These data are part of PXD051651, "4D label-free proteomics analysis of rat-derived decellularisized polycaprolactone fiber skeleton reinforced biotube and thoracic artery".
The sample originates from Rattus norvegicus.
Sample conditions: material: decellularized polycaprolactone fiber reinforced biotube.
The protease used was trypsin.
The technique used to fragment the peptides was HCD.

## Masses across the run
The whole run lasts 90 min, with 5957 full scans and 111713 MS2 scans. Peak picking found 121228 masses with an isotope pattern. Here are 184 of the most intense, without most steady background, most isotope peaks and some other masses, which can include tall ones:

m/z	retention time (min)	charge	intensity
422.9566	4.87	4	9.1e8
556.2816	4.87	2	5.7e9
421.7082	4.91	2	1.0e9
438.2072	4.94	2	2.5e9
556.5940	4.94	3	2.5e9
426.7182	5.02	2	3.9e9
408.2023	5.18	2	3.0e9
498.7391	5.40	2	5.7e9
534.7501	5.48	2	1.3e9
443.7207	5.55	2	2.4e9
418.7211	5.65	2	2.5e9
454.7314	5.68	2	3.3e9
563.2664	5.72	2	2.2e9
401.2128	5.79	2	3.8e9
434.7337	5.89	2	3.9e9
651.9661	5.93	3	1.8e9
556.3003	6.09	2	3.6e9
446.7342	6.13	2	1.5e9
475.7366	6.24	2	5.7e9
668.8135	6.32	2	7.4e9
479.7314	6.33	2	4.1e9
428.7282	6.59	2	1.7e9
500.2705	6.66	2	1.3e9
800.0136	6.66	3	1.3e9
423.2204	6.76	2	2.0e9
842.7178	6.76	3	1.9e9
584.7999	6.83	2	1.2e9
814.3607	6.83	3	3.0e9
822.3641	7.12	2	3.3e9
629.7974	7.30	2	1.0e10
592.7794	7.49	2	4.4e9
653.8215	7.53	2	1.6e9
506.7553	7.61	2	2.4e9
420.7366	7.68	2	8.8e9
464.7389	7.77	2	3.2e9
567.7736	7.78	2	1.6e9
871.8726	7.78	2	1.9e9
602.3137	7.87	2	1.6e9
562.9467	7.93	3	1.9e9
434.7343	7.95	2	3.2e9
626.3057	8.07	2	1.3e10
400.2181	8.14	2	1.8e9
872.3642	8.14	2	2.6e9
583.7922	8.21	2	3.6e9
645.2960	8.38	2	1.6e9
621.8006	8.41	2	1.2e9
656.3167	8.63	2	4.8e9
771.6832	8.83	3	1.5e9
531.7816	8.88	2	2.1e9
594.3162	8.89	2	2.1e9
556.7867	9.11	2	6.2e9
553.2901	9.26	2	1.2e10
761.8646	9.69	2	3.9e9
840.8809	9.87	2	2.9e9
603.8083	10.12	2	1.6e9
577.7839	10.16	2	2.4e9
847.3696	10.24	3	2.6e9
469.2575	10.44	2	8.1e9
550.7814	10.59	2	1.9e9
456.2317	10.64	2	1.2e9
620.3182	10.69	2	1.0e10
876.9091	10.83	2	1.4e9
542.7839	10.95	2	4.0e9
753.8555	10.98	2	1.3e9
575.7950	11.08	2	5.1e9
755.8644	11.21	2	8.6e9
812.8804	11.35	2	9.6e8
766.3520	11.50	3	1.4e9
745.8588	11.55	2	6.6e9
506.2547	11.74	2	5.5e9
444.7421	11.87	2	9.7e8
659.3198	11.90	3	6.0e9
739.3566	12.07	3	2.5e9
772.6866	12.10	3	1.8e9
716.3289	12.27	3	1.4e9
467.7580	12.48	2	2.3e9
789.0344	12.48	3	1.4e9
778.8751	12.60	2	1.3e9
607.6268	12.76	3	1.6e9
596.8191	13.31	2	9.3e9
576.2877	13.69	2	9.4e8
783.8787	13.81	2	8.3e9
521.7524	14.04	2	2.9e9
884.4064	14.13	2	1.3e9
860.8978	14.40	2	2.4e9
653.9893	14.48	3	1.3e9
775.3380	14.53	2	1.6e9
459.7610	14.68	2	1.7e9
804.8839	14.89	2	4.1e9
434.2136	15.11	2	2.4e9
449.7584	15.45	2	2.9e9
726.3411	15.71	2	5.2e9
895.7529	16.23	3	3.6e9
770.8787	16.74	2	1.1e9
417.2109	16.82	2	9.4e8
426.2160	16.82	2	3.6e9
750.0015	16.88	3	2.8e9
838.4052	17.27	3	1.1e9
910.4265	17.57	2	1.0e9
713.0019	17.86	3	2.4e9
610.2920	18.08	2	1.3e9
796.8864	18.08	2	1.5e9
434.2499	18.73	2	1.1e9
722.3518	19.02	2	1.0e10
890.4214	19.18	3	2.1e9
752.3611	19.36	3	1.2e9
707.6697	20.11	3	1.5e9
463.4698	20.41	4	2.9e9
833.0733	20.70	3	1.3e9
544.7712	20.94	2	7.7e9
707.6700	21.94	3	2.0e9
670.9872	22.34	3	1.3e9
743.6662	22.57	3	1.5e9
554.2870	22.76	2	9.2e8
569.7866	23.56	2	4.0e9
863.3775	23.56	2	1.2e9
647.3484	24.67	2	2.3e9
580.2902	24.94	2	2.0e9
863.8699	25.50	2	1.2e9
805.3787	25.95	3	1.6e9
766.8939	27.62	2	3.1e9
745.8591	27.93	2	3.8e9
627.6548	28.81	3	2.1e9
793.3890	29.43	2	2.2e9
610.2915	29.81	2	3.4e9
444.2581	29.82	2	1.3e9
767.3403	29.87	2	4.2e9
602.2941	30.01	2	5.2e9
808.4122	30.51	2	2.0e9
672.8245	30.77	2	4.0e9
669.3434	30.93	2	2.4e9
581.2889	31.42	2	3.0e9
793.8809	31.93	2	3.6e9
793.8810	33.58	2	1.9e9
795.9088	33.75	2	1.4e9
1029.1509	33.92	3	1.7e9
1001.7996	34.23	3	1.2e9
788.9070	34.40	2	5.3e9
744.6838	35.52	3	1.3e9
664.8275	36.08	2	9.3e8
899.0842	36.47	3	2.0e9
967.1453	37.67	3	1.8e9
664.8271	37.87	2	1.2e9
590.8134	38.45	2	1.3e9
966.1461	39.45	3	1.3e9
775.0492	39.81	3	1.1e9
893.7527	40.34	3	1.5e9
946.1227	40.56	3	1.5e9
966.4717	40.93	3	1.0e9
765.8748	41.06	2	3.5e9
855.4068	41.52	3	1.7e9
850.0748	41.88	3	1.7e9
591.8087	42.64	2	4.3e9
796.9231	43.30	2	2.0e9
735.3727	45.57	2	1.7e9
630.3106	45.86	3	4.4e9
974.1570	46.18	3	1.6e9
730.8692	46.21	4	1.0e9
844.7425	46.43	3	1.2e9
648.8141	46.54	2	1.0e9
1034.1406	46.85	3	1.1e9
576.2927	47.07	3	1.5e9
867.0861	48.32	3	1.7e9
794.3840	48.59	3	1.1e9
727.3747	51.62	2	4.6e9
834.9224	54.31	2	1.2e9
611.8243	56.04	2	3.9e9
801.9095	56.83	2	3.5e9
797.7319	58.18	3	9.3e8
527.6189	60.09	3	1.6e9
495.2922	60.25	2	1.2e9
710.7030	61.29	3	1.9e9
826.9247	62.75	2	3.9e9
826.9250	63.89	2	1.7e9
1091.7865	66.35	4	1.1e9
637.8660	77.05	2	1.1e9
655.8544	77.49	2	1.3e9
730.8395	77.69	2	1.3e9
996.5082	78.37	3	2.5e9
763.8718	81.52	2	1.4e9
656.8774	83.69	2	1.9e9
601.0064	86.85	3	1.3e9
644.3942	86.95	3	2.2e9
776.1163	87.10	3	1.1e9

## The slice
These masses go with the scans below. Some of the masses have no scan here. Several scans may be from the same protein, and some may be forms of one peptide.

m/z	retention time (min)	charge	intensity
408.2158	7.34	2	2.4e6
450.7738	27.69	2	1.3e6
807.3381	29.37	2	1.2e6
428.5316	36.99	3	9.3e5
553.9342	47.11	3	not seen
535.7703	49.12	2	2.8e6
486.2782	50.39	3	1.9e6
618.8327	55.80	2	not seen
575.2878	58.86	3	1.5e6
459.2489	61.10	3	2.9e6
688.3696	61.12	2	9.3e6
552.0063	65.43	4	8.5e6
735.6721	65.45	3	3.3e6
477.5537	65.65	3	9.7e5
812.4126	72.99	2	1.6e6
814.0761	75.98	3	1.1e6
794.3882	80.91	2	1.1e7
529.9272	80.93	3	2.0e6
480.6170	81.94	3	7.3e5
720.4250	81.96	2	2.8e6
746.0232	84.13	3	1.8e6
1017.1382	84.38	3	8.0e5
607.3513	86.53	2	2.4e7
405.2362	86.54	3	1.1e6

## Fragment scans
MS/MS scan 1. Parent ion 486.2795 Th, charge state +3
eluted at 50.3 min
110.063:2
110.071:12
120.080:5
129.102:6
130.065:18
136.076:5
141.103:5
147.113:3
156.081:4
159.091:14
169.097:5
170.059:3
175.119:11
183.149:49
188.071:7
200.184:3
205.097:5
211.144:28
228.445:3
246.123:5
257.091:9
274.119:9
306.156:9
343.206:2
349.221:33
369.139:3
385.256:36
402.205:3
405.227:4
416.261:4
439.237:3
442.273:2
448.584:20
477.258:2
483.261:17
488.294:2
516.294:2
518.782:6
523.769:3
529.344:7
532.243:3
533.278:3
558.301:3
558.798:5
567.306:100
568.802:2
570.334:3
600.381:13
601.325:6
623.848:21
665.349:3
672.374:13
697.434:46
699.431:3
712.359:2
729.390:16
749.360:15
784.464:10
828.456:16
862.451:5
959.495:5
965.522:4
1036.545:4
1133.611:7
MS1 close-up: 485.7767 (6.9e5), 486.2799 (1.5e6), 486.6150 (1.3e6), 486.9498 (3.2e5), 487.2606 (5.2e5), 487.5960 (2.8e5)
Peptide candidates:
1. LPLPAHVQTDPLR (very strong, 99%)
Source protein: TLC domain-containing protein 1 (Tlcd1, Q5U2T1)
Identified fragments: 110.071 is imm(H), 141.103 is internal PA-CO, 169.097 is internal PA, 175.119 is y1, 183.149 is a2, 211.144 is b2, 306.156 is internal PAH, 385.256 is y3, 405.227 is internal PAHV, 448.584 is y12+++, 483.261 is y8++, 516.294 is internal PLPAH, 518.782 is y9++, 533.278 is internal PAHVQ, 558.301 is y10-H2O++, 558.798 is y10-NH3++, 567.306 is y10++, 601.325 is y5, 623.848 is y11++, 672.374 is y12++, 712.359 is y6-NH3, 729.390 is y6, 828.456 is y7, 965.522 is y8, 1036.545 is y9, 1133.611 is y10

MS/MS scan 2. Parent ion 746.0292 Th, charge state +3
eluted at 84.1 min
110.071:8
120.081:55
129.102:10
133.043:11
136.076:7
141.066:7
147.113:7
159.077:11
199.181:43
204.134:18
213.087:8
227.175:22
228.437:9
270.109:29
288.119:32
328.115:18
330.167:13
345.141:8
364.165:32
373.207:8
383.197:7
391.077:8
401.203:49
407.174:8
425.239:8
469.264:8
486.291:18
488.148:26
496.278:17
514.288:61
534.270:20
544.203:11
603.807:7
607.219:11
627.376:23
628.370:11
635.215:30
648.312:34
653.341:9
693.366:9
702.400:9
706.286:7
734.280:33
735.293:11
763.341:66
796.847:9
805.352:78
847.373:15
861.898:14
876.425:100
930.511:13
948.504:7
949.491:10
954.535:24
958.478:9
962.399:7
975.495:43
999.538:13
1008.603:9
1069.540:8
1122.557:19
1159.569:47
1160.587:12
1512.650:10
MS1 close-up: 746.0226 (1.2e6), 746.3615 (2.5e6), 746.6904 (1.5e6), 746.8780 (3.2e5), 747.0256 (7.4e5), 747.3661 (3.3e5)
Peptide candidates:
1. ASELLIPDDC[+57.0215]FVLDNGLC[+57.0215]GK (very strong, 99%)
Source protein: Macrophage-capping protein (Capg, Q6AYC4)
Identified fragments: 120.081 is imm(F), 129.102 is y1-H2O, 133.043 is imm(C(cam)), 141.066 is b2-H2O, 147.113 is y1, 159.077 is b2, 199.181 is internal LL-CO, 204.134 is y2, 213.087 is internal PD, 227.175 is internal LL, 270.109 is b3-H2O, 288.119 is b3, 328.115 is internal PDD, 330.167 is internal SEL, 364.165 is y3, 373.207 is a4, 383.197 is b4-H2O, 401.203 is b4, 407.174 is internal C[+57.0215]FV, 486.291 is a5, 488.148 is internal PDDC[+57.0215], 496.278 is b5-H2O, 514.288 is b5, 534.270 is y5, 627.376 is b6, 635.215 is internal PDDC[+57.0215]F, 648.312 is y6, 734.280 is internal PDDC[+57.0215]FV, 763.341 is y7, 796.847 is y14-NH3++, 805.352 is y14++, 861.898 is y15++, 876.425 is y8, 975.495 is y9, 1122.557 is y10, 1512.650 is y13

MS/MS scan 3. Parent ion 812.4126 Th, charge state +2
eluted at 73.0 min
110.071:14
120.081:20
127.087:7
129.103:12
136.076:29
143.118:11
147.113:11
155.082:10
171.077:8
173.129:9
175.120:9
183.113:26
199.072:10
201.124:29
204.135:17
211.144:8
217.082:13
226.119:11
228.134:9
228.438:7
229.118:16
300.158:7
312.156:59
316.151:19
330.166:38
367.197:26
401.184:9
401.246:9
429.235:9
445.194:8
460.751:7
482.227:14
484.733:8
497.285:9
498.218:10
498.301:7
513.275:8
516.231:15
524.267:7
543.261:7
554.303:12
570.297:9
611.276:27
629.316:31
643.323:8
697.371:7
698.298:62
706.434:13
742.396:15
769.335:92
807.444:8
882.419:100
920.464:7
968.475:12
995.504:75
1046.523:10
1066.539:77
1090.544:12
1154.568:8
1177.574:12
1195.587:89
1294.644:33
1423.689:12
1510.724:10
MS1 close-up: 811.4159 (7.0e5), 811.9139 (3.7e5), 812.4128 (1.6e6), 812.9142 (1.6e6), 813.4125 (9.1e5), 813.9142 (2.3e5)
Peptide candidates:
1. LSEVEALLASEDYGK (very strong, 99%)
Source protein: Spectrin alpha chain, non-erythrocytic 1 (Sptan1, P16086)
Identified fragments: 129.103 is y1-H2O, 136.076 is imm(Y), 147.113 is y1, 173.129 is a2, 183.113 is b2-H2O, 199.072 is internal SE-H2O, 201.124 is b2, 204.135 is y2, 217.082 is internal SE, 229.118 is internal EV, 300.158 is internal VEA, 312.156 is b3-H2O, 316.151 is internal SEV, 330.166 is b3, 367.197 is y3, 429.235 is b4, 445.194 is internal SEVE, 482.227 is y4, 629.316 is b6, 698.298 is y6, 742.396 is b7, 769.335 is y7, 882.419 is y8, 995.504 is y9, 1066.539 is y10, 1177.574 is y11-H2O, 1195.587 is y11, 1294.644 is y12, 1423.689 is y13, 1510.724 is y14

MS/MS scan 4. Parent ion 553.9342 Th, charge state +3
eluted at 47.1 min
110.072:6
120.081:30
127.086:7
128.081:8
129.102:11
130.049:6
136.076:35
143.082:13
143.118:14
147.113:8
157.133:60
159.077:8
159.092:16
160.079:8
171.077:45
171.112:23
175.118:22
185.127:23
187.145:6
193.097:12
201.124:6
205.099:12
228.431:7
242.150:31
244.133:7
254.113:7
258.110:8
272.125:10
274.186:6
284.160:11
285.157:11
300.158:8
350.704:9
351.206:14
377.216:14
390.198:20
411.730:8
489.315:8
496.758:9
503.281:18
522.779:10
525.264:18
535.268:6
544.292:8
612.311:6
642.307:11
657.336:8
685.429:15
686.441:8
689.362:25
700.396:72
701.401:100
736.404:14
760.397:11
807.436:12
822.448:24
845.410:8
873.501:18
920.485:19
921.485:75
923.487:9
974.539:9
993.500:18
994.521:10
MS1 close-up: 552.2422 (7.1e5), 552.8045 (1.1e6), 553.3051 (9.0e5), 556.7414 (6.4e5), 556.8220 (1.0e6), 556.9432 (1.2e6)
Peptide candidates:
1. VANVEEEEAWINEK (strong, 90%)
Source protein: Spectrin alpha chain, non-erythrocytic 1 (Sptan1, P16086)
Identified fragments: 129.102 is y1-H2O, 143.118 is a2, 147.113 is y1, 159.092 is imm(W), 171.112 is b2, 285.157 is b3, 390.198 is y3, 503.281 is y4, 642.307 is b6, 689.362 is y5, 760.397 is y6

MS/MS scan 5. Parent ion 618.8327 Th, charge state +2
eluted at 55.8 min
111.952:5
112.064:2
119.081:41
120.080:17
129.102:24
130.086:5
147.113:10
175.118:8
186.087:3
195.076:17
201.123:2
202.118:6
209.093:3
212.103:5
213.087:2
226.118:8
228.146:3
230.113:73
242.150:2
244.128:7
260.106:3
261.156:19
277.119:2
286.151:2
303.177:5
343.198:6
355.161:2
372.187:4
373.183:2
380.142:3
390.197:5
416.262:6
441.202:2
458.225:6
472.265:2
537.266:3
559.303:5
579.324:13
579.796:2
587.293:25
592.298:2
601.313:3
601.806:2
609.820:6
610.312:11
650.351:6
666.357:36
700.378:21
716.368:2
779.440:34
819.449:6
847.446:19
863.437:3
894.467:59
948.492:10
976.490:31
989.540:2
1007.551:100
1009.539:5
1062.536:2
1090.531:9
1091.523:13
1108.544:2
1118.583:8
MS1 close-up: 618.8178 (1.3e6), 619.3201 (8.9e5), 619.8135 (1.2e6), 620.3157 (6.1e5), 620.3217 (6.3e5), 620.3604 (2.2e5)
Peptide candidates:
1. TQLDLSYLQR (very strong, 99%)
Source protein: Alpha-1,3-mannosyl-glycoprotein 2-beta-N-acetylglucosaminyltransferase (Mgat1, Q09325)
Identified fragments: 175.118 is y1, 201.123 is internal LS, 202.118 is a2, 212.103 is b2-H2O, 213.087 is b2-NH3, 230.113 is b2, 242.150 is internal QL, 286.151 is y2-NH3, 303.177 is y2, 343.198 is b3, 416.262 is y3, 441.202 is b4-NH3, 458.225 is b4, 559.303 is y9-H2O++, 579.324 is y4, 666.357 is y5, 779.440 is y6, 894.467 is y7, 989.540 is y8-H2O, 1007.551 is y8, 1062.536 is b9, 1118.583 is y9-NH3

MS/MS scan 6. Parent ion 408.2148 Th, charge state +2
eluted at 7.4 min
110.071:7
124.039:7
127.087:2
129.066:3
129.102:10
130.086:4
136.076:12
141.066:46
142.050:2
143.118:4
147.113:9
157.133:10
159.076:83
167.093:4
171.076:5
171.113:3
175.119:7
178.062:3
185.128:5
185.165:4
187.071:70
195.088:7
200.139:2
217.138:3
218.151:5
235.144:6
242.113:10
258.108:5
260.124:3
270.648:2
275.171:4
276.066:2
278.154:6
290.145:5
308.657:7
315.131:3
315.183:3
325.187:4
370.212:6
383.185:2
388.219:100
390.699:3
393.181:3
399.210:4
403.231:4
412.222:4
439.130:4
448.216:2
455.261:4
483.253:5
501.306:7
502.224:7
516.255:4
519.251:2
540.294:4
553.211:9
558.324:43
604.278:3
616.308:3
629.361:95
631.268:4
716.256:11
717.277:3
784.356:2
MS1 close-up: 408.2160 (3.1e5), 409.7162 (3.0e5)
Peptide candidates:
1. ADAGEKPK (moderate, 80%)
Source protein: Glutamine--tRNA ligase (Qars1, Q66H61), if the peptide is right
Identified fragments: 129.066 is internal AG, 129.102 is y1-H2O, 130.086 is y1-NH3, 147.113 is y1, 159.076 is a2, 187.071 is b2, 258.108 is b3, 315.131 is b4, 315.183 is y6++, 399.210 is precursor-H2O++, 412.222 is internal GEKP, 501.306 is y4, 558.324 is y5, 629.361 is y6

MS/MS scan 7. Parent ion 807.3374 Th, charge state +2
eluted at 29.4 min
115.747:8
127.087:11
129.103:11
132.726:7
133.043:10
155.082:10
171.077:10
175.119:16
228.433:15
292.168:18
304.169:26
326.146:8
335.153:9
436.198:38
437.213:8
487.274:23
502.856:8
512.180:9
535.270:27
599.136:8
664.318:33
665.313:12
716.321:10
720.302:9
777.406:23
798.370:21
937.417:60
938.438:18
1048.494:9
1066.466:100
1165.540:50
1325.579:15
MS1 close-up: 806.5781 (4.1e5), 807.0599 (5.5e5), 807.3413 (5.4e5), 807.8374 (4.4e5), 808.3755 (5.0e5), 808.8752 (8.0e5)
Peptide candidates:
1. GSSGC[+57.0215]VEC[+57.0215]LEVTC[+57.0215]R (very strong, 99%)
Source protein: Glutamine--tRNA ligase (Qars1, Q66H61)
Identified fragments: 133.043 is imm(C(cam)), 175.119 is y1, 335.153 is y2, 436.198 is y3, 535.270 is y4, 664.318 is y5, 777.406 is y6, 937.417 is y7, 1066.466 is y8, 1165.540 is y9, 1325.579 is y10

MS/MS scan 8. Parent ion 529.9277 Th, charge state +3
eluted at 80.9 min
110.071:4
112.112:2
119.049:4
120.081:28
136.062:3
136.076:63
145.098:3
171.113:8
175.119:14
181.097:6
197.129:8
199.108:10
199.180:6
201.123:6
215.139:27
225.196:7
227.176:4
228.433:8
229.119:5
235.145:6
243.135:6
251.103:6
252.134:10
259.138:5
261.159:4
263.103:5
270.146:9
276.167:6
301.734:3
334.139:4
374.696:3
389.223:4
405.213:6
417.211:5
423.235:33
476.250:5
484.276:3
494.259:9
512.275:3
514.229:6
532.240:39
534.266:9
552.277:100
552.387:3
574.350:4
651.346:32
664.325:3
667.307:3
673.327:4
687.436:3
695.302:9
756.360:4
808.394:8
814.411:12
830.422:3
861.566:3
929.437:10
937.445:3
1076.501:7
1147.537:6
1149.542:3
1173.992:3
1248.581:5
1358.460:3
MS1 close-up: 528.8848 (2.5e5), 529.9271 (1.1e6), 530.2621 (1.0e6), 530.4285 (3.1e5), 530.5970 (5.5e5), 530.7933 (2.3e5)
Peptide candidates:
1. ELPTAFDYVEFTR (very strong, 99%)
Source protein: Spectrin alpha chain, non-erythrocytic 1 (Sptan1, P16086)
Identified fragments: 120.081 is imm(F), 136.076 is imm(Y), 171.113 is internal PT-CO, 175.119 is y1, 181.097 is internal PT-H2O, 199.108 is internal PT, 201.123 is internal VE-CO, 215.139 is a2, 229.119 is internal VE, 243.135 is b2, 252.134 is internal PTA-H2O, 259.138 is y2-NH3, 263.103 is internal FD, 270.146 is internal PTA, 276.167 is y2, 334.139 is internal AFD, 417.211 is internal PTAF, 423.235 is y3, 484.276 is a5, 494.259 is b5-H2O, 512.275 is b5, 532.240 is internal PTAFD, 534.266 is y4-H2O, 552.277 is y4, 651.346 is y5, 664.325 is y11-H2O++, 673.327 is y11++, 695.302 is internal PTAFDY, 756.360 is b7-H2O, 814.411 is y6, 929.437 is y7, 937.445 is b8, 1076.501 is y8, 1147.537 is y9, 1248.581 is y10

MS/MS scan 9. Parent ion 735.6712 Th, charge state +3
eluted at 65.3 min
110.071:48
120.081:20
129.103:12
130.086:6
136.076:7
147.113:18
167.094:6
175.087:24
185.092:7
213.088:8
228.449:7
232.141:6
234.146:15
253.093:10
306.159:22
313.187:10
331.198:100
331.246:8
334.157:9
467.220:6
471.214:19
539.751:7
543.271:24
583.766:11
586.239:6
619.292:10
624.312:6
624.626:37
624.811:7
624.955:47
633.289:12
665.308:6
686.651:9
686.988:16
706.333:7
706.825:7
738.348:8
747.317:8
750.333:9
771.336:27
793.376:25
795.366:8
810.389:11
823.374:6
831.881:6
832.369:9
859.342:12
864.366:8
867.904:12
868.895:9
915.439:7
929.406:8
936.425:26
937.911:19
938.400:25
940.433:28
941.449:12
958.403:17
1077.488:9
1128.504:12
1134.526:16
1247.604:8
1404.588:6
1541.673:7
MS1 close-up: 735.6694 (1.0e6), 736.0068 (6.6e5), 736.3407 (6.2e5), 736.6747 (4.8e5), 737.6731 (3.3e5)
Peptide candidates:
1. FWHDSDAVLGHFSYPDPSK (very strong, 99%)
Source protein: NADH dehydrogenase [ubiquinone] 1 beta subcomplex subunit 2, mitochondrial (Ndufb2, A6IEV7)
Identified fragments: 110.071 is imm(H), 120.081 is imm(F), 129.103 is y1-H2O, 130.086 is y1-NH3, 136.076 is imm(Y), 147.113 is y1, 185.092 is internal PS, 213.088 is internal PD, 234.146 is y2, 253.093 is internal HD, 306.159 is a2, 313.187 is y3-H2O, 331.198 is y3, 334.157 is b2, 471.214 is b3, 543.271 is y5, 586.239 is b4, 624.312 is y11++, 624.626 is y17+++, 624.811 is y11++ iso1, 624.955 is y17+++ iso1, 633.289 is b11++, 686.651 is y18+++, 686.988 is y18+++ iso1, 706.333 is y6, 706.825 is b12++, 750.333 is b13++, 793.376 is y7, 810.389 is y15++, 831.881 is b14++, 859.342 is b7, 867.904 is y16++, 936.425 is y17++, 937.911 is b16++, 940.433 is y8, 958.403 is b8, 1077.488 is y9, 1128.504 is b10, 1134.526 is y10, 1247.604 is y11

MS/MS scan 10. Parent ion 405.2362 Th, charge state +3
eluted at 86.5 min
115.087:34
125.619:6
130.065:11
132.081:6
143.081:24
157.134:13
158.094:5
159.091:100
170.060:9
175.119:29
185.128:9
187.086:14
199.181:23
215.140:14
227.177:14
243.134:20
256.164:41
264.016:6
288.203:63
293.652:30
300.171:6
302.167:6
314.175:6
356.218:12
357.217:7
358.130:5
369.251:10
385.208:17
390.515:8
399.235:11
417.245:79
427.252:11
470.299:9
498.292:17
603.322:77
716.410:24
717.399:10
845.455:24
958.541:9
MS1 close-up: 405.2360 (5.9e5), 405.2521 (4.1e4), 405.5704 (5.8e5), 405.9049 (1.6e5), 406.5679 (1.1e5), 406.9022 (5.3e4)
Peptide candidates:
1. AALLELWELR (very strong, 99%)
Source protein: Spectrin alpha chain, non-erythrocytic 1 (Sptan1, P16086)
Identified fragments: 115.087 is a2, 143.081 is b2, 157.134 is internal AL-CO, 158.094 is y1-NH3, 159.091 is imm(W), 175.119 is y1, 185.128 is internal AL, 199.181 is internal LL-CO, 215.140 is internal LE-CO, 227.177 is internal LL, 243.134 is internal LE, 256.164 is b3, 288.203 is y2, 293.652 is y4-NH3++, 300.171 is internal LW, 302.167 is y4++, 356.218 is internal LLE, 369.251 is b4, 399.235 is precursor-H2O+++, 417.245 is y3, 427.252 is internal ALLE, 470.299 is a5, 498.292 is b5, 603.322 is y4, 716.410 is y5, 845.455 is y6, 958.541 is y7

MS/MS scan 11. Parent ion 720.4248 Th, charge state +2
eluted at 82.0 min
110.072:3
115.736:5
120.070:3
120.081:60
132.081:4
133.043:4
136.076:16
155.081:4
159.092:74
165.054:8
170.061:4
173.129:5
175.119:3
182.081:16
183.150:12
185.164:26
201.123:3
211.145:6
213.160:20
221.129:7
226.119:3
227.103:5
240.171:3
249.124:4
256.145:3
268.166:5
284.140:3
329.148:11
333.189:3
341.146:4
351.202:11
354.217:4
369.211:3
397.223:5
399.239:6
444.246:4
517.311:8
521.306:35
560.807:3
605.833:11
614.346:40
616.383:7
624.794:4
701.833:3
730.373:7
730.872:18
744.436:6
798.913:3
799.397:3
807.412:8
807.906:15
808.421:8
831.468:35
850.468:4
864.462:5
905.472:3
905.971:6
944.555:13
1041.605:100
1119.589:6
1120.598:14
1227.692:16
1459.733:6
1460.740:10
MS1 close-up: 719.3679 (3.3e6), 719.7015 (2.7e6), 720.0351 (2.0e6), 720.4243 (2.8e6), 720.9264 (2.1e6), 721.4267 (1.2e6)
Peptide candidates:
1. VIWPISQVALSAR (very strong, 99%)
Source protein: Decay accelarating factor 1, isoform CRA_c (Cd55, Q9Z0L9)
Identified fragments: 159.092 is imm(W), 173.129 is internal IS-CO, 175.119 is y1, 183.150 is internal PI-CO, 185.164 is a2, 201.123 is internal IS, 211.145 is internal PI, 213.160 is b2, 256.145 is internal WP-CO, 284.140 is internal WP, 333.189 is y3, 397.223 is internal IWP, 399.239 is b3, 517.311 is y5, 521.306 is y10++, 605.833 is y11-NH3++, 614.346 is y11++, 616.383 is y6, 744.436 is y7, 831.468 is y8, 944.555 is y9, 1041.605 is y10, 1227.692 is y11

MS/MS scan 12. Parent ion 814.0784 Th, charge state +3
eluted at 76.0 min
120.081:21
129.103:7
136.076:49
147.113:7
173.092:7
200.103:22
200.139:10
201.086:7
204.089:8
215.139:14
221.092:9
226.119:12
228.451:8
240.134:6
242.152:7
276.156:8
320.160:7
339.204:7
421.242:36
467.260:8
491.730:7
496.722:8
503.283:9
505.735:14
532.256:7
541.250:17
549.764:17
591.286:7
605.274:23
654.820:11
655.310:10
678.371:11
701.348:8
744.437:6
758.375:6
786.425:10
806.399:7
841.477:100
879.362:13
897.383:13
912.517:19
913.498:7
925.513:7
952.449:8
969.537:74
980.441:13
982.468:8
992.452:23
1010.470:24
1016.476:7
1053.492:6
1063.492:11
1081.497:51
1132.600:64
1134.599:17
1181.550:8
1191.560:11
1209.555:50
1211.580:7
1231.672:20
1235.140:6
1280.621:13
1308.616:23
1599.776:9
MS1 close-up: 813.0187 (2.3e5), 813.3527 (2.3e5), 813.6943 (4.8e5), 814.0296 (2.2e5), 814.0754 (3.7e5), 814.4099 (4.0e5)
Peptide candidates:
1. EAYDRDFLAQVYGAPQLQVEK (very strong, 99%)
Source protein: Alpha-1,3-mannosyl-glycoprotein 2-beta-N-acetylglucosaminyltransferase (Mgat1, Q09325)
Identified fragments: 120.081 is imm(F), 129.103 is y1-H2O, 136.076 is imm(Y), 147.113 is y1, 173.092 is a2, 200.103 is internal AQ, 201.086 is b2, 221.092 is internal YG, 226.119 is internal PQ, 242.152 is internal QL, 276.156 is y2, 320.160 is internal VYG, 339.204 is internal PQL, 421.242 is y7++, 467.260 is internal PQLQ, 496.722 is b8-H2O++, 503.283 is y4, 505.735 is b8++, 532.256 is b9-H2O++, 541.250 is b9++, 605.274 is b10++, 654.820 is b11++, 744.437 is y6, 841.477 is y7, 879.362 is b7-H2O, 897.383 is b7, 912.517 is y8, 969.537 is y9, 982.468 is a8, 992.452 is b8-H2O, 1010.470 is b8, 1063.492 is b9-H2O, 1081.497 is b9, 1132.600 is y10, 1191.560 is b10-H2O, 1209.555 is b10, 1231.672 is y11, 1308.616 is b11, 1599.776 is b14

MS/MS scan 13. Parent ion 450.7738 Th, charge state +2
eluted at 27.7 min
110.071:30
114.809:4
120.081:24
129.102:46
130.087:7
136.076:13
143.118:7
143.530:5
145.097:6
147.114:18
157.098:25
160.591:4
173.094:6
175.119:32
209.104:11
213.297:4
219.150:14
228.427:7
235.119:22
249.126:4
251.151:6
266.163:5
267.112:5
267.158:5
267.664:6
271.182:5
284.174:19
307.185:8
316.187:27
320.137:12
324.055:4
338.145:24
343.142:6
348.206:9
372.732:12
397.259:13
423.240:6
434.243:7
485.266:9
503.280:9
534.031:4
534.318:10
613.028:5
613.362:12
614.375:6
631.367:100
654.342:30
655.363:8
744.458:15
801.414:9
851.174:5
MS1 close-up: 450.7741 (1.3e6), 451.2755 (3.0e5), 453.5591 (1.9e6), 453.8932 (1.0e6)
Peptide candidates:
1. GVIPHIHK (very strong, 98%)
Source protein: Histone H2A.Z (H2az1, P0C0S7)
Identified fragments: 110.071 is imm(H), 129.102 is a2, 130.087 is y1-NH3, 147.114 is y1, 157.098 is b2, 235.119 is internal PH, 251.151 is internal HI, 266.163 is y2-H2O, 267.664 is y4++, 284.174 is y2, 316.187 is y5++, 348.206 is internal IPH, 372.732 is y6++, 397.259 is y3, 485.266 is internal PHIH, 534.318 is y4, 631.367 is y5, 744.458 is y6

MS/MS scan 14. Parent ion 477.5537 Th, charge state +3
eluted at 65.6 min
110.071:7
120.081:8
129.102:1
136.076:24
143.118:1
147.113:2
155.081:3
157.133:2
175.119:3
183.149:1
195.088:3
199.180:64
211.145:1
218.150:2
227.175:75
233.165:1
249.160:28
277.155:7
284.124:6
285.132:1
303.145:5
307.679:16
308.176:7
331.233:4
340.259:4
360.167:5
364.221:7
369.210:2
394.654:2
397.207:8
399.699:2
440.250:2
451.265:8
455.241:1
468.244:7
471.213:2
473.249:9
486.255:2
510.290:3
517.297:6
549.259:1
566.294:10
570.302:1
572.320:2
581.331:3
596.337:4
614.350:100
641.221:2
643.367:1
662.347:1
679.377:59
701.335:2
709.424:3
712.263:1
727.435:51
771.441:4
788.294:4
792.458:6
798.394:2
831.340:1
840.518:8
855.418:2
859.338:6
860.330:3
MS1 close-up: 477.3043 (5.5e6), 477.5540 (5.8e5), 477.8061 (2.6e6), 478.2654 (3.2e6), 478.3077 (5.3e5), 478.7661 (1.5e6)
Relative to scan 9, this peptide measures about 774.35 Da lighter. Shared peaks include that scan's b3 and b7. Shifted by that mass, divided by the ion's charge: scan 9's y10 to 360.167 (y3 here), y11 to 473.249 (y4 here), y17++ to 549.259 (y10++ here).
Peptide candidates:
1. FWHDSDAVLGHF (strong, 90%)
Source protein: NADH dehydrogenase [ubiquinone] 1 beta subcomplex subunit 2, mitochondrial (Ndufb2, A6IEV7)
Identified fragments: 110.071 is imm(H), 120.081 is imm(F), 303.145 is y2, 360.167 is y3, 394.654 is b6++, 455.241 is y4-H2O, 471.213 is b3, 473.249 is y4, 549.259 is y10++, 572.320 is y5, 643.367 is y6, 788.294 is b6, 831.340 is a7, 859.338 is b7

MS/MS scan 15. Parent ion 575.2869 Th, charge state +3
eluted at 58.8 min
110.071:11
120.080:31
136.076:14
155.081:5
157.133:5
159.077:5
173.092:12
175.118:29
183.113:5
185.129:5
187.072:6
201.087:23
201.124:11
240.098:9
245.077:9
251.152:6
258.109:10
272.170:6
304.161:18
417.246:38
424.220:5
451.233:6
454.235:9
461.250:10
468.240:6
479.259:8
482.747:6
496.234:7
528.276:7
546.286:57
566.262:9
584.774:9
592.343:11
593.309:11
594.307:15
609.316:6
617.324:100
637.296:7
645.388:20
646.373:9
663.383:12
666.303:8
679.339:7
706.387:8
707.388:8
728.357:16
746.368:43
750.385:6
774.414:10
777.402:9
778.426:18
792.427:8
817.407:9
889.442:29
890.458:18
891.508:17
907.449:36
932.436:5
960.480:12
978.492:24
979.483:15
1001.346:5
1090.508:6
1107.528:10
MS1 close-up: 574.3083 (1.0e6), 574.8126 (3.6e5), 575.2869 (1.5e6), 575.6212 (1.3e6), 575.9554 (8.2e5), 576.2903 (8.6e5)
Peptide candidates:
1. EVIHLAEDAEAELER (very strong, 99%)
Source protein: Alpha-1,3-mannosyl-glycoprotein 2-beta-N-acetylglucosaminyltransferase (Mgat1, Q09325)
Identified fragments: 110.071 is imm(H), 157.133 is internal LA-CO, 159.077 is internal DA-CO, 173.092 is internal AE-CO, 175.118 is y1, 185.129 is internal LA, 187.072 is internal DA, 201.087 is internal AE, 201.124 is a2, 245.077 is internal ED, 251.152 is internal IH, 304.161 is y2, 417.246 is y3, 451.233 is internal HLAE, 454.235 is b8++, 461.250 is b4-H2O, 479.259 is b4, 528.276 is y4-H2O, 546.286 is y4, 592.343 is b5, 617.324 is y5, 663.383 is b6, 728.357 is y6-H2O, 746.368 is y6, 774.414 is b7-H2O, 792.427 is b7, 817.407 is y7, 889.442 is b8-H2O, 907.449 is b8, 932.436 is y8, 960.480 is b9-H2O, 978.492 is b9, 1107.528 is b10

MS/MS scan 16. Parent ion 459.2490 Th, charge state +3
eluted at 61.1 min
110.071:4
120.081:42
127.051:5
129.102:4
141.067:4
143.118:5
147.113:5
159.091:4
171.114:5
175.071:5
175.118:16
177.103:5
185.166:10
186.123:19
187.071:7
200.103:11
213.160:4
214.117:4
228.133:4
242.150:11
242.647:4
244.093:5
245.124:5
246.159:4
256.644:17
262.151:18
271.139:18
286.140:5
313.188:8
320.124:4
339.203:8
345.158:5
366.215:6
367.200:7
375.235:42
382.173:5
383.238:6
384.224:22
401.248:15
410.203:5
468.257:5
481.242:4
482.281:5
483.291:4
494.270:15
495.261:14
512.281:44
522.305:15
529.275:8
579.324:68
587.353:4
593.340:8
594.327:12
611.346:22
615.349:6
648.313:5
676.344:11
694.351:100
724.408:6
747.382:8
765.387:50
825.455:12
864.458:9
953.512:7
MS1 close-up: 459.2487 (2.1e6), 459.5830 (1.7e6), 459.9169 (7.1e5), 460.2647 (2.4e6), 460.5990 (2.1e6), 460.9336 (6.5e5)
Peptide candidates:
1. QAALQVADGFISR (very strong, 99%)
Source protein: Macrophage-capping protein (Capg, Q6AYC4)
Identified fragments: 120.081 is imm(F), 143.118 is internal VA-CO, 171.114 is internal VA, 175.118 is y1, 187.071 is internal AD, 200.103 is b2, 228.133 is internal QV, 242.150 is internal LQ, 244.093 is internal ADG, 245.124 is y2-NH3, 262.151 is y2, 271.139 is b3, 286.140 is internal VAD, 313.188 is internal ALQ, 320.124 is internal DGF, 366.215 is b4-H2O, 367.200 is b4-NH3, 375.235 is y3, 384.224 is b4, 494.270 is b5-H2O, 495.261 is b5-NH3, 512.281 is b5, 522.305 is y4, 579.324 is y5, 593.340 is b6-H2O, 594.327 is b6-NH3, 611.346 is b6, 676.344 is y6-H2O, 694.351 is y6, 747.382 is y7-H2O, 765.387 is y7, 864.458 is y8

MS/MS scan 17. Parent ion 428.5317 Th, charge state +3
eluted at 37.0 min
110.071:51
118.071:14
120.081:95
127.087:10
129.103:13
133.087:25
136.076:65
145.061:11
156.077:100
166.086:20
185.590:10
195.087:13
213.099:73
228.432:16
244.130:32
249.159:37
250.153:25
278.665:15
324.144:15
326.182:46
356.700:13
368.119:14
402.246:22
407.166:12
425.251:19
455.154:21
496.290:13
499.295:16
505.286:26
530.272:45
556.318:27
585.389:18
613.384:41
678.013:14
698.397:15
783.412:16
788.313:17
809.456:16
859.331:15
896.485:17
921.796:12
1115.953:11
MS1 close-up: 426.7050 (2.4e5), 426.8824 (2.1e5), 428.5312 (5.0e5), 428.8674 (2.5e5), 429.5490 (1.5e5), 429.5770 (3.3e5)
Against scan 14, this peptide measures about 147.07 Da lighter. Recurring here: scan 14's b7. Shifted by that mass: scan 14's y2 to 156.077 (y1 here), y3 to 213.099 (y2 here), y4 to 326.182 (y3 here), y5 to 425.251 (y4 here), y6 to 496.290 (y5 here).
Peptide candidates:
1. FWHDSDAVLGH (very strong, 99%)
Source protein: NADH dehydrogenase [ubiquinone] 1 beta subcomplex subunit 2, mitochondrial (Ndufb2, A6IEV7)
Identified fragments: 110.071 is imm(H), 120.081 is imm(F), 156.077 is y1, 195.087 is y2-H2O, 213.099 is y2, 326.182 is y3, 425.251 is y4, 455.154 is internal HDSD, 496.290 is y5, 859.331 is b7

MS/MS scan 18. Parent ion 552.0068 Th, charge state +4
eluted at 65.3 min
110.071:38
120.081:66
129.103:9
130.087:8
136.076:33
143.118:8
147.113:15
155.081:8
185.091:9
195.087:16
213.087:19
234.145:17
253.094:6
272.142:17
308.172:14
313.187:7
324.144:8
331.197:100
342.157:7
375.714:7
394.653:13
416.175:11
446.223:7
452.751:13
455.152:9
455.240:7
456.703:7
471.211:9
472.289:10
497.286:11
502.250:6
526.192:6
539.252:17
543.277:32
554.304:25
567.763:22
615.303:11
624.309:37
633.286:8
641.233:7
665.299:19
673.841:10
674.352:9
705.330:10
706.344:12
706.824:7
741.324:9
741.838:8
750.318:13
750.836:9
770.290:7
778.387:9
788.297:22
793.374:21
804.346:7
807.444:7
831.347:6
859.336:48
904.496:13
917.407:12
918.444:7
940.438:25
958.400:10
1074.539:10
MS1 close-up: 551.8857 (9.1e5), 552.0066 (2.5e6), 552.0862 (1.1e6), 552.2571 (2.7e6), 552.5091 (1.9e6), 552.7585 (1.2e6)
Same neutral mass as scan 9, at another charge and at about the same time. Recurring here: that scan's y1, y2, y3, y5, y6, y7, y8 and y11++.
Peptide candidates:
1. FWHDSDAVLGHFSYPDPSK (very strong, 99%)
Source protein: NADH dehydrogenase [ubiquinone] 1 beta subcomplex subunit 2, mitochondrial (Ndufb2, A6IEV7)
Identified fragments: 110.071 is imm(H), 120.081 is imm(F), 129.103 is y1-H2O, 130.087 is y1-NH3, 136.076 is imm(Y), 147.113 is y1, 185.091 is internal PS, 195.087 is internal GH, 213.087 is internal PD, 234.145 is y2, 253.094 is internal HD, 272.142 is y5++, 308.172 is internal LGH, 313.187 is y3-H2O, 324.144 is internal WH, 331.197 is y3, 342.157 is internal GHF, 394.653 is b6++, 446.223 is y4, 455.152 is internal HDSD, 455.240 is internal LGHF, 471.211 is b3, 539.252 is y9++, 543.277 is y5, 567.763 is y10++, 615.303 is y11-H2O++, 624.309 is y11++, 633.286 is b11++, 673.841 is y12++, 706.344 is y6, 706.824 is b12++, 741.324 is b13-H2O++, 770.290 is b6-H2O, 788.297 is b6, 793.374 is y7, 831.347 is a7, 859.336 is b7, 940.438 is y8, 958.400 is b8

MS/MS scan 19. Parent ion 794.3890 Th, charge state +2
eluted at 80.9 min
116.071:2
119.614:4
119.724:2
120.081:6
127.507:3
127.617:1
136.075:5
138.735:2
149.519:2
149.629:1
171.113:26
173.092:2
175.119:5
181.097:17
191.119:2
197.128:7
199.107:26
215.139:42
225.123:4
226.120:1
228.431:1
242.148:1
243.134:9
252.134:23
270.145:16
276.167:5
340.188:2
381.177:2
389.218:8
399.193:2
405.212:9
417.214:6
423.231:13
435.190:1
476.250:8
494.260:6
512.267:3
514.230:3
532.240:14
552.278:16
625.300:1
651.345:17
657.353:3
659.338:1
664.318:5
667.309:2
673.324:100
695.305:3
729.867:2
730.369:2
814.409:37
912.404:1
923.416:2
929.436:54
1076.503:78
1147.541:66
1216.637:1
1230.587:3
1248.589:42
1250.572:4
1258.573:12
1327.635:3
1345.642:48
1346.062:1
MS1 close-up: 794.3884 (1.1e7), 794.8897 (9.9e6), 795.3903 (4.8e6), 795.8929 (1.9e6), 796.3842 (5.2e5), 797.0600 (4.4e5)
The same neutral mass as scan 8, in a different charge state and at about the same time. Recurring here: scan 8's y4, y5, y6, y7, y8, y9, y10 and y11++.
Peptide candidates:
1. ELPTAFDYVEFTR (very strong, 99%)
Source protein: Spectrin alpha chain, non-erythrocytic 1 (Sptan1, P16086)
Identified fragments: 120.081 is imm(F), 136.075 is imm(Y), 171.113 is internal PT-CO, 173.092 is internal TA, 175.119 is y1, 181.097 is internal PT-H2O, 199.107 is internal PT, 215.139 is a2, 225.123 is b2-H2O, 243.134 is b2, 252.134 is internal PTA-H2O, 270.145 is internal PTA, 276.167 is y2, 340.188 is b3, 399.193 is y6-NH3++, 417.214 is internal PTAF, 423.231 is y3, 435.190 is internal TAFD, 494.260 is b5-H2O, 512.267 is b5, 532.240 is internal PTAFD, 552.278 is y4, 651.345 is y5, 659.338 is b6, 664.318 is y11-H2O++, 673.324 is y11++, 695.305 is internal PTAFDY, 729.867 is y12++, 730.369 is y12++ iso1, 814.409 is y6, 912.404 is y7-NH3, 929.436 is y7, 1076.503 is y8, 1147.541 is y9, 1230.587 is y10-H2O, 1248.589 is y10, 1327.635 is y11-H2O, 1345.642 is y11

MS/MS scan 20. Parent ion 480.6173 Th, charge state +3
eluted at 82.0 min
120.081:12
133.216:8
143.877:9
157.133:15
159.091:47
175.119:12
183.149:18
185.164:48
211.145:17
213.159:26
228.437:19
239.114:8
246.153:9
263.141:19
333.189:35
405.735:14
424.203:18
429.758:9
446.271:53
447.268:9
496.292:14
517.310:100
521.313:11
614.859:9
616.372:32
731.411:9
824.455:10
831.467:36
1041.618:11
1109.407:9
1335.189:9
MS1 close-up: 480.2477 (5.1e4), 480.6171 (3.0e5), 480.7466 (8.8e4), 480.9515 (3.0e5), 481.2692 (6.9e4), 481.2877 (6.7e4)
Same neutral mass as scan 11, at another charge and at about the same time. The peaks in common include that scan's b2, y1, y3, y5, y6, y8, y10 and y10++.
Peptide candidates:
1. VIWPISQVALSAR (very strong, 99%)
Source protein: Decay accelarating factor 1, isoform CRA_c (Cd55, Q9Z0L9)
Identified fragments: 159.091 is imm(W), 175.119 is y1, 183.149 is internal PI-CO, 185.164 is a2, 211.145 is internal PI, 213.159 is b2, 246.153 is y2, 333.189 is y3, 446.271 is y4, 496.292 is b4, 517.310 is y5, 521.313 is y10++, 616.372 is y6, 824.455 is b7, 831.467 is y8, 1041.618 is y10

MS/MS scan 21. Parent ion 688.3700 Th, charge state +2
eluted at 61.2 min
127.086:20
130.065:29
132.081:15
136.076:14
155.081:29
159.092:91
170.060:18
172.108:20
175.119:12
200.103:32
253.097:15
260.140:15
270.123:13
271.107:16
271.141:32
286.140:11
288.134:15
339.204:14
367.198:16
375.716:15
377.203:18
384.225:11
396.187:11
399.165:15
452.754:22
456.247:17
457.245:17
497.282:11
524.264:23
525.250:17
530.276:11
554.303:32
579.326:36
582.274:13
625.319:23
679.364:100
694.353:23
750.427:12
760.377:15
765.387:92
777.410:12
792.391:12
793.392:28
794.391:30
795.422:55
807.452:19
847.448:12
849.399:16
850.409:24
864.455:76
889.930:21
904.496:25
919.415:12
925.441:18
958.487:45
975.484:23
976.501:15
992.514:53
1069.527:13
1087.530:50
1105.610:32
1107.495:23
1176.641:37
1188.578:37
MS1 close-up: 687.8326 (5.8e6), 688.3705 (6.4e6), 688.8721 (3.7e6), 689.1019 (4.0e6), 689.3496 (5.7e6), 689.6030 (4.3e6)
The same neutral mass as scan 16, at another charge and at about the same time. Shared peaks include that scan's b2, b3, b4, y1, y5, y6, y7 and y8.
Peptide candidates:
1. QAALQVADGFISR (very strong, 99%)
Source protein: Macrophage-capping protein (Capg, Q6AYC4)
Identified fragments: 172.108 is a2, 175.119 is y1, 200.103 is b2, 271.141 is b3, 286.140 is internal VAD, 367.198 is b4-NH3, 384.225 is b4, 579.326 is y5, 679.364 is precursor-H2O++, 694.353 is y6, 765.387 is y7, 864.455 is y8, 975.484 is y9-NH3, 992.514 is y9, 1105.610 is y10, 1176.641 is y11
Further peaks fit a co-eluting peptide: WTEYGLTFTEK (2+, m/z 687.83): 288.134 is b2, 377.203 is y3, 625.319 is y5, 795.422 is y7, 958.487 is y8, 1087.530 is y9, 1188.578 is y10

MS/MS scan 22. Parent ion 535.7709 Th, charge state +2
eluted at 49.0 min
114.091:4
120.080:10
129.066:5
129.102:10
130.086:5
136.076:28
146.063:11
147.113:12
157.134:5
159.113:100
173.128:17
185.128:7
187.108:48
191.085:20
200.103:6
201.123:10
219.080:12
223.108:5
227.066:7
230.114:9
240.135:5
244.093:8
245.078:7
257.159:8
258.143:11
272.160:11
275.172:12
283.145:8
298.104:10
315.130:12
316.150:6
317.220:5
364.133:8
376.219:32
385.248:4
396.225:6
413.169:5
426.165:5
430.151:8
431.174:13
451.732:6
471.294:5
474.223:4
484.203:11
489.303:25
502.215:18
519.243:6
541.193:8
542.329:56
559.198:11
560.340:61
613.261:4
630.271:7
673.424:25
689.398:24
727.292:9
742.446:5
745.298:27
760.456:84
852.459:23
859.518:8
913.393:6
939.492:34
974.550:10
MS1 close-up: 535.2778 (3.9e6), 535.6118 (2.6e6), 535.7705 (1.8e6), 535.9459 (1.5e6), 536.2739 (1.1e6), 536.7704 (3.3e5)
Peptide candidates:
1. MSYFPQGLK (very strong, 99%)
Source protein: Macrophage-capping protein (Capg, Q6AYC4)
Identified fragments: 120.080 is imm(F), 129.102 is y1-H2O, 130.086 is y1-NH3, 136.076 is imm(Y), 147.113 is y1, 191.085 is a2, 219.080 is b2, 317.220 is y3, 364.133 is b3-H2O, 396.225 is internal PQGL, 542.329 is y5, 689.398 is y6, 852.459 is y7, 939.492 is y8

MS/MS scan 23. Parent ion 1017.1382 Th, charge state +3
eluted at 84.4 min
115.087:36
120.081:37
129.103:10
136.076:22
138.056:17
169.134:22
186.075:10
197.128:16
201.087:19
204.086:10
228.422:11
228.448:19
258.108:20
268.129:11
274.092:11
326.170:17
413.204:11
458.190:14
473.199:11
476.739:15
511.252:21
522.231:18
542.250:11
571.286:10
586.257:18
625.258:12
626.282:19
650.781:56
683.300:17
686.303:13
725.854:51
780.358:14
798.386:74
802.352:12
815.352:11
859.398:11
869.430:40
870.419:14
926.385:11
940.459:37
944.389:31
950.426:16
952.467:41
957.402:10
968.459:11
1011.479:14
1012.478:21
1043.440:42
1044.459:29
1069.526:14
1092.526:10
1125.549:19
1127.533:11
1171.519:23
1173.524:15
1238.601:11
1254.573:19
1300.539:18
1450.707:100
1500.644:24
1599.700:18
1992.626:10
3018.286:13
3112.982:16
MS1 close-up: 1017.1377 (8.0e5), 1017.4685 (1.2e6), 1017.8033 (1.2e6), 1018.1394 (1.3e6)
Peptide candidates:
1. SPVEETGDEVQEAEVPVENAAAPFFEMK (very strong, 98%)
Source protein: a variant or close relative of Palladin (Palld, P0C5E3)
Identified fragments: 120.081 is imm(F), 129.103 is y1-H2O, 169.134 is internal PV-CO, 197.128 is internal PV, 201.087 is internal EA, 258.108 is internal QE, 326.170 is internal PVE, 413.204 is b4, 458.190 is internal QEAE, 511.252 is internal PVENA, 542.250 is b5, 725.854 is y13++, 798.386 is y6, 815.352 is b8, 869.430 is y7, 926.385 is b9-H2O, 940.459 is y8, 944.389 is b9, 1011.479 is y9, 1043.440 is b10, 1125.549 is y10, 1171.519 is b11, 1254.573 is y11, 1300.539 is b12, 1450.707 is y13, 1500.644 is b14, 1599.700 is b15

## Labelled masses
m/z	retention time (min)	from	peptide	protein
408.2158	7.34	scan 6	ADAGEKPK (uncertain)	Qars1, if the peptide is right
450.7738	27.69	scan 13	GVIPHIHK	H2az1
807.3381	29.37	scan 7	GSSGC[+57.0215]VEC[+57.0215]LEVTC[+57.0215]R	Qars1
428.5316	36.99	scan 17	FWHDSDAVLGH	Ndufb2
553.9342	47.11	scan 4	VANVEEEEAWINEK	Sptan1
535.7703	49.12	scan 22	MSYFPQGLK	Capg
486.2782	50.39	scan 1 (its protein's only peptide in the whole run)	LPLPAHVQTDPLR	Tlcd1 (rests on one peptide)
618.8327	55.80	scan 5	TQLDLSYLQR	Mgat1
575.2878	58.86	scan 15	EVIHLAEDAEAELER	Mgat1
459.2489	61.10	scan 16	QAALQVADGFISR	Capg
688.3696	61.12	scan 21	QAALQVADGFISR	Capg
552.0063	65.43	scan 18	FWHDSDAVLGHFSYPDPSK	Ndufb2
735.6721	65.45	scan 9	FWHDSDAVLGHFSYPDPSK	Ndufb2
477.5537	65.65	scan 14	FWHDSDAVLGHF	Ndufb2
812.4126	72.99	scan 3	LSEVEALLASEDYGK	Sptan1
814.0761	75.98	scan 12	EAYDRDFLAQVYGAPQLQVEK	Mgat1
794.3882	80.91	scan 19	ELPTAFDYVEFTR	Sptan1
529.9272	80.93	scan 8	ELPTAFDYVEFTR	Sptan1
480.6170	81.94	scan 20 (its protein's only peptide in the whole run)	VIWPISQVALSAR	Cd55 (rests on one peptide)
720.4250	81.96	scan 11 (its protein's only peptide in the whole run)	VIWPISQVALSAR	Cd55 (rests on one peptide)
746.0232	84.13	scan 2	ASELLIPDDC[+57.0215]FVLDNGLC[+57.0215]GK	Capg
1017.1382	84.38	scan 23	SPVEETGDEVQEAEVPVENAAAPFFEMK	a variant or close relative of Palld
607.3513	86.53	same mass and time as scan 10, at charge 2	AALLELWELR	Sptan1
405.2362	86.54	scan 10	AALLELWELR	Sptan1

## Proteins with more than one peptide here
- Scans 2, 16, 21 and 22: 3 peptides of Macrophage-capping protein (Capg, Q6AYC4). These scans cover residues 107-115, 274-293 and 308-320 of its 349 residues.
- Scans 3, 4, 8, 10 and 19: 4 peptides of Spectrin alpha chain, non-erythrocytic 1 (Sptan1, P16086). These scans cover residues 450-459, 1674-1688, 1876-1889 and 2455-2467 of its 2472 residues.
- Scans 5, 12 and 15: 3 peptides of Alpha-1,3-mannosyl-glycoprotein 2-beta-N-acetylglucosaminyltransferase (Mgat1, Q09325). These scans cover residues 53-67 and 344-374 of its 447 residues.
- Scans 9, 14, 17 and 18: 3 peptides of NADH dehydrogenase [ubiquinone] 1 beta subcomplex subunit 2, mitochondrial (Ndufb2, A6IEV7). These scans cover residues 73-91 of its 105 residues.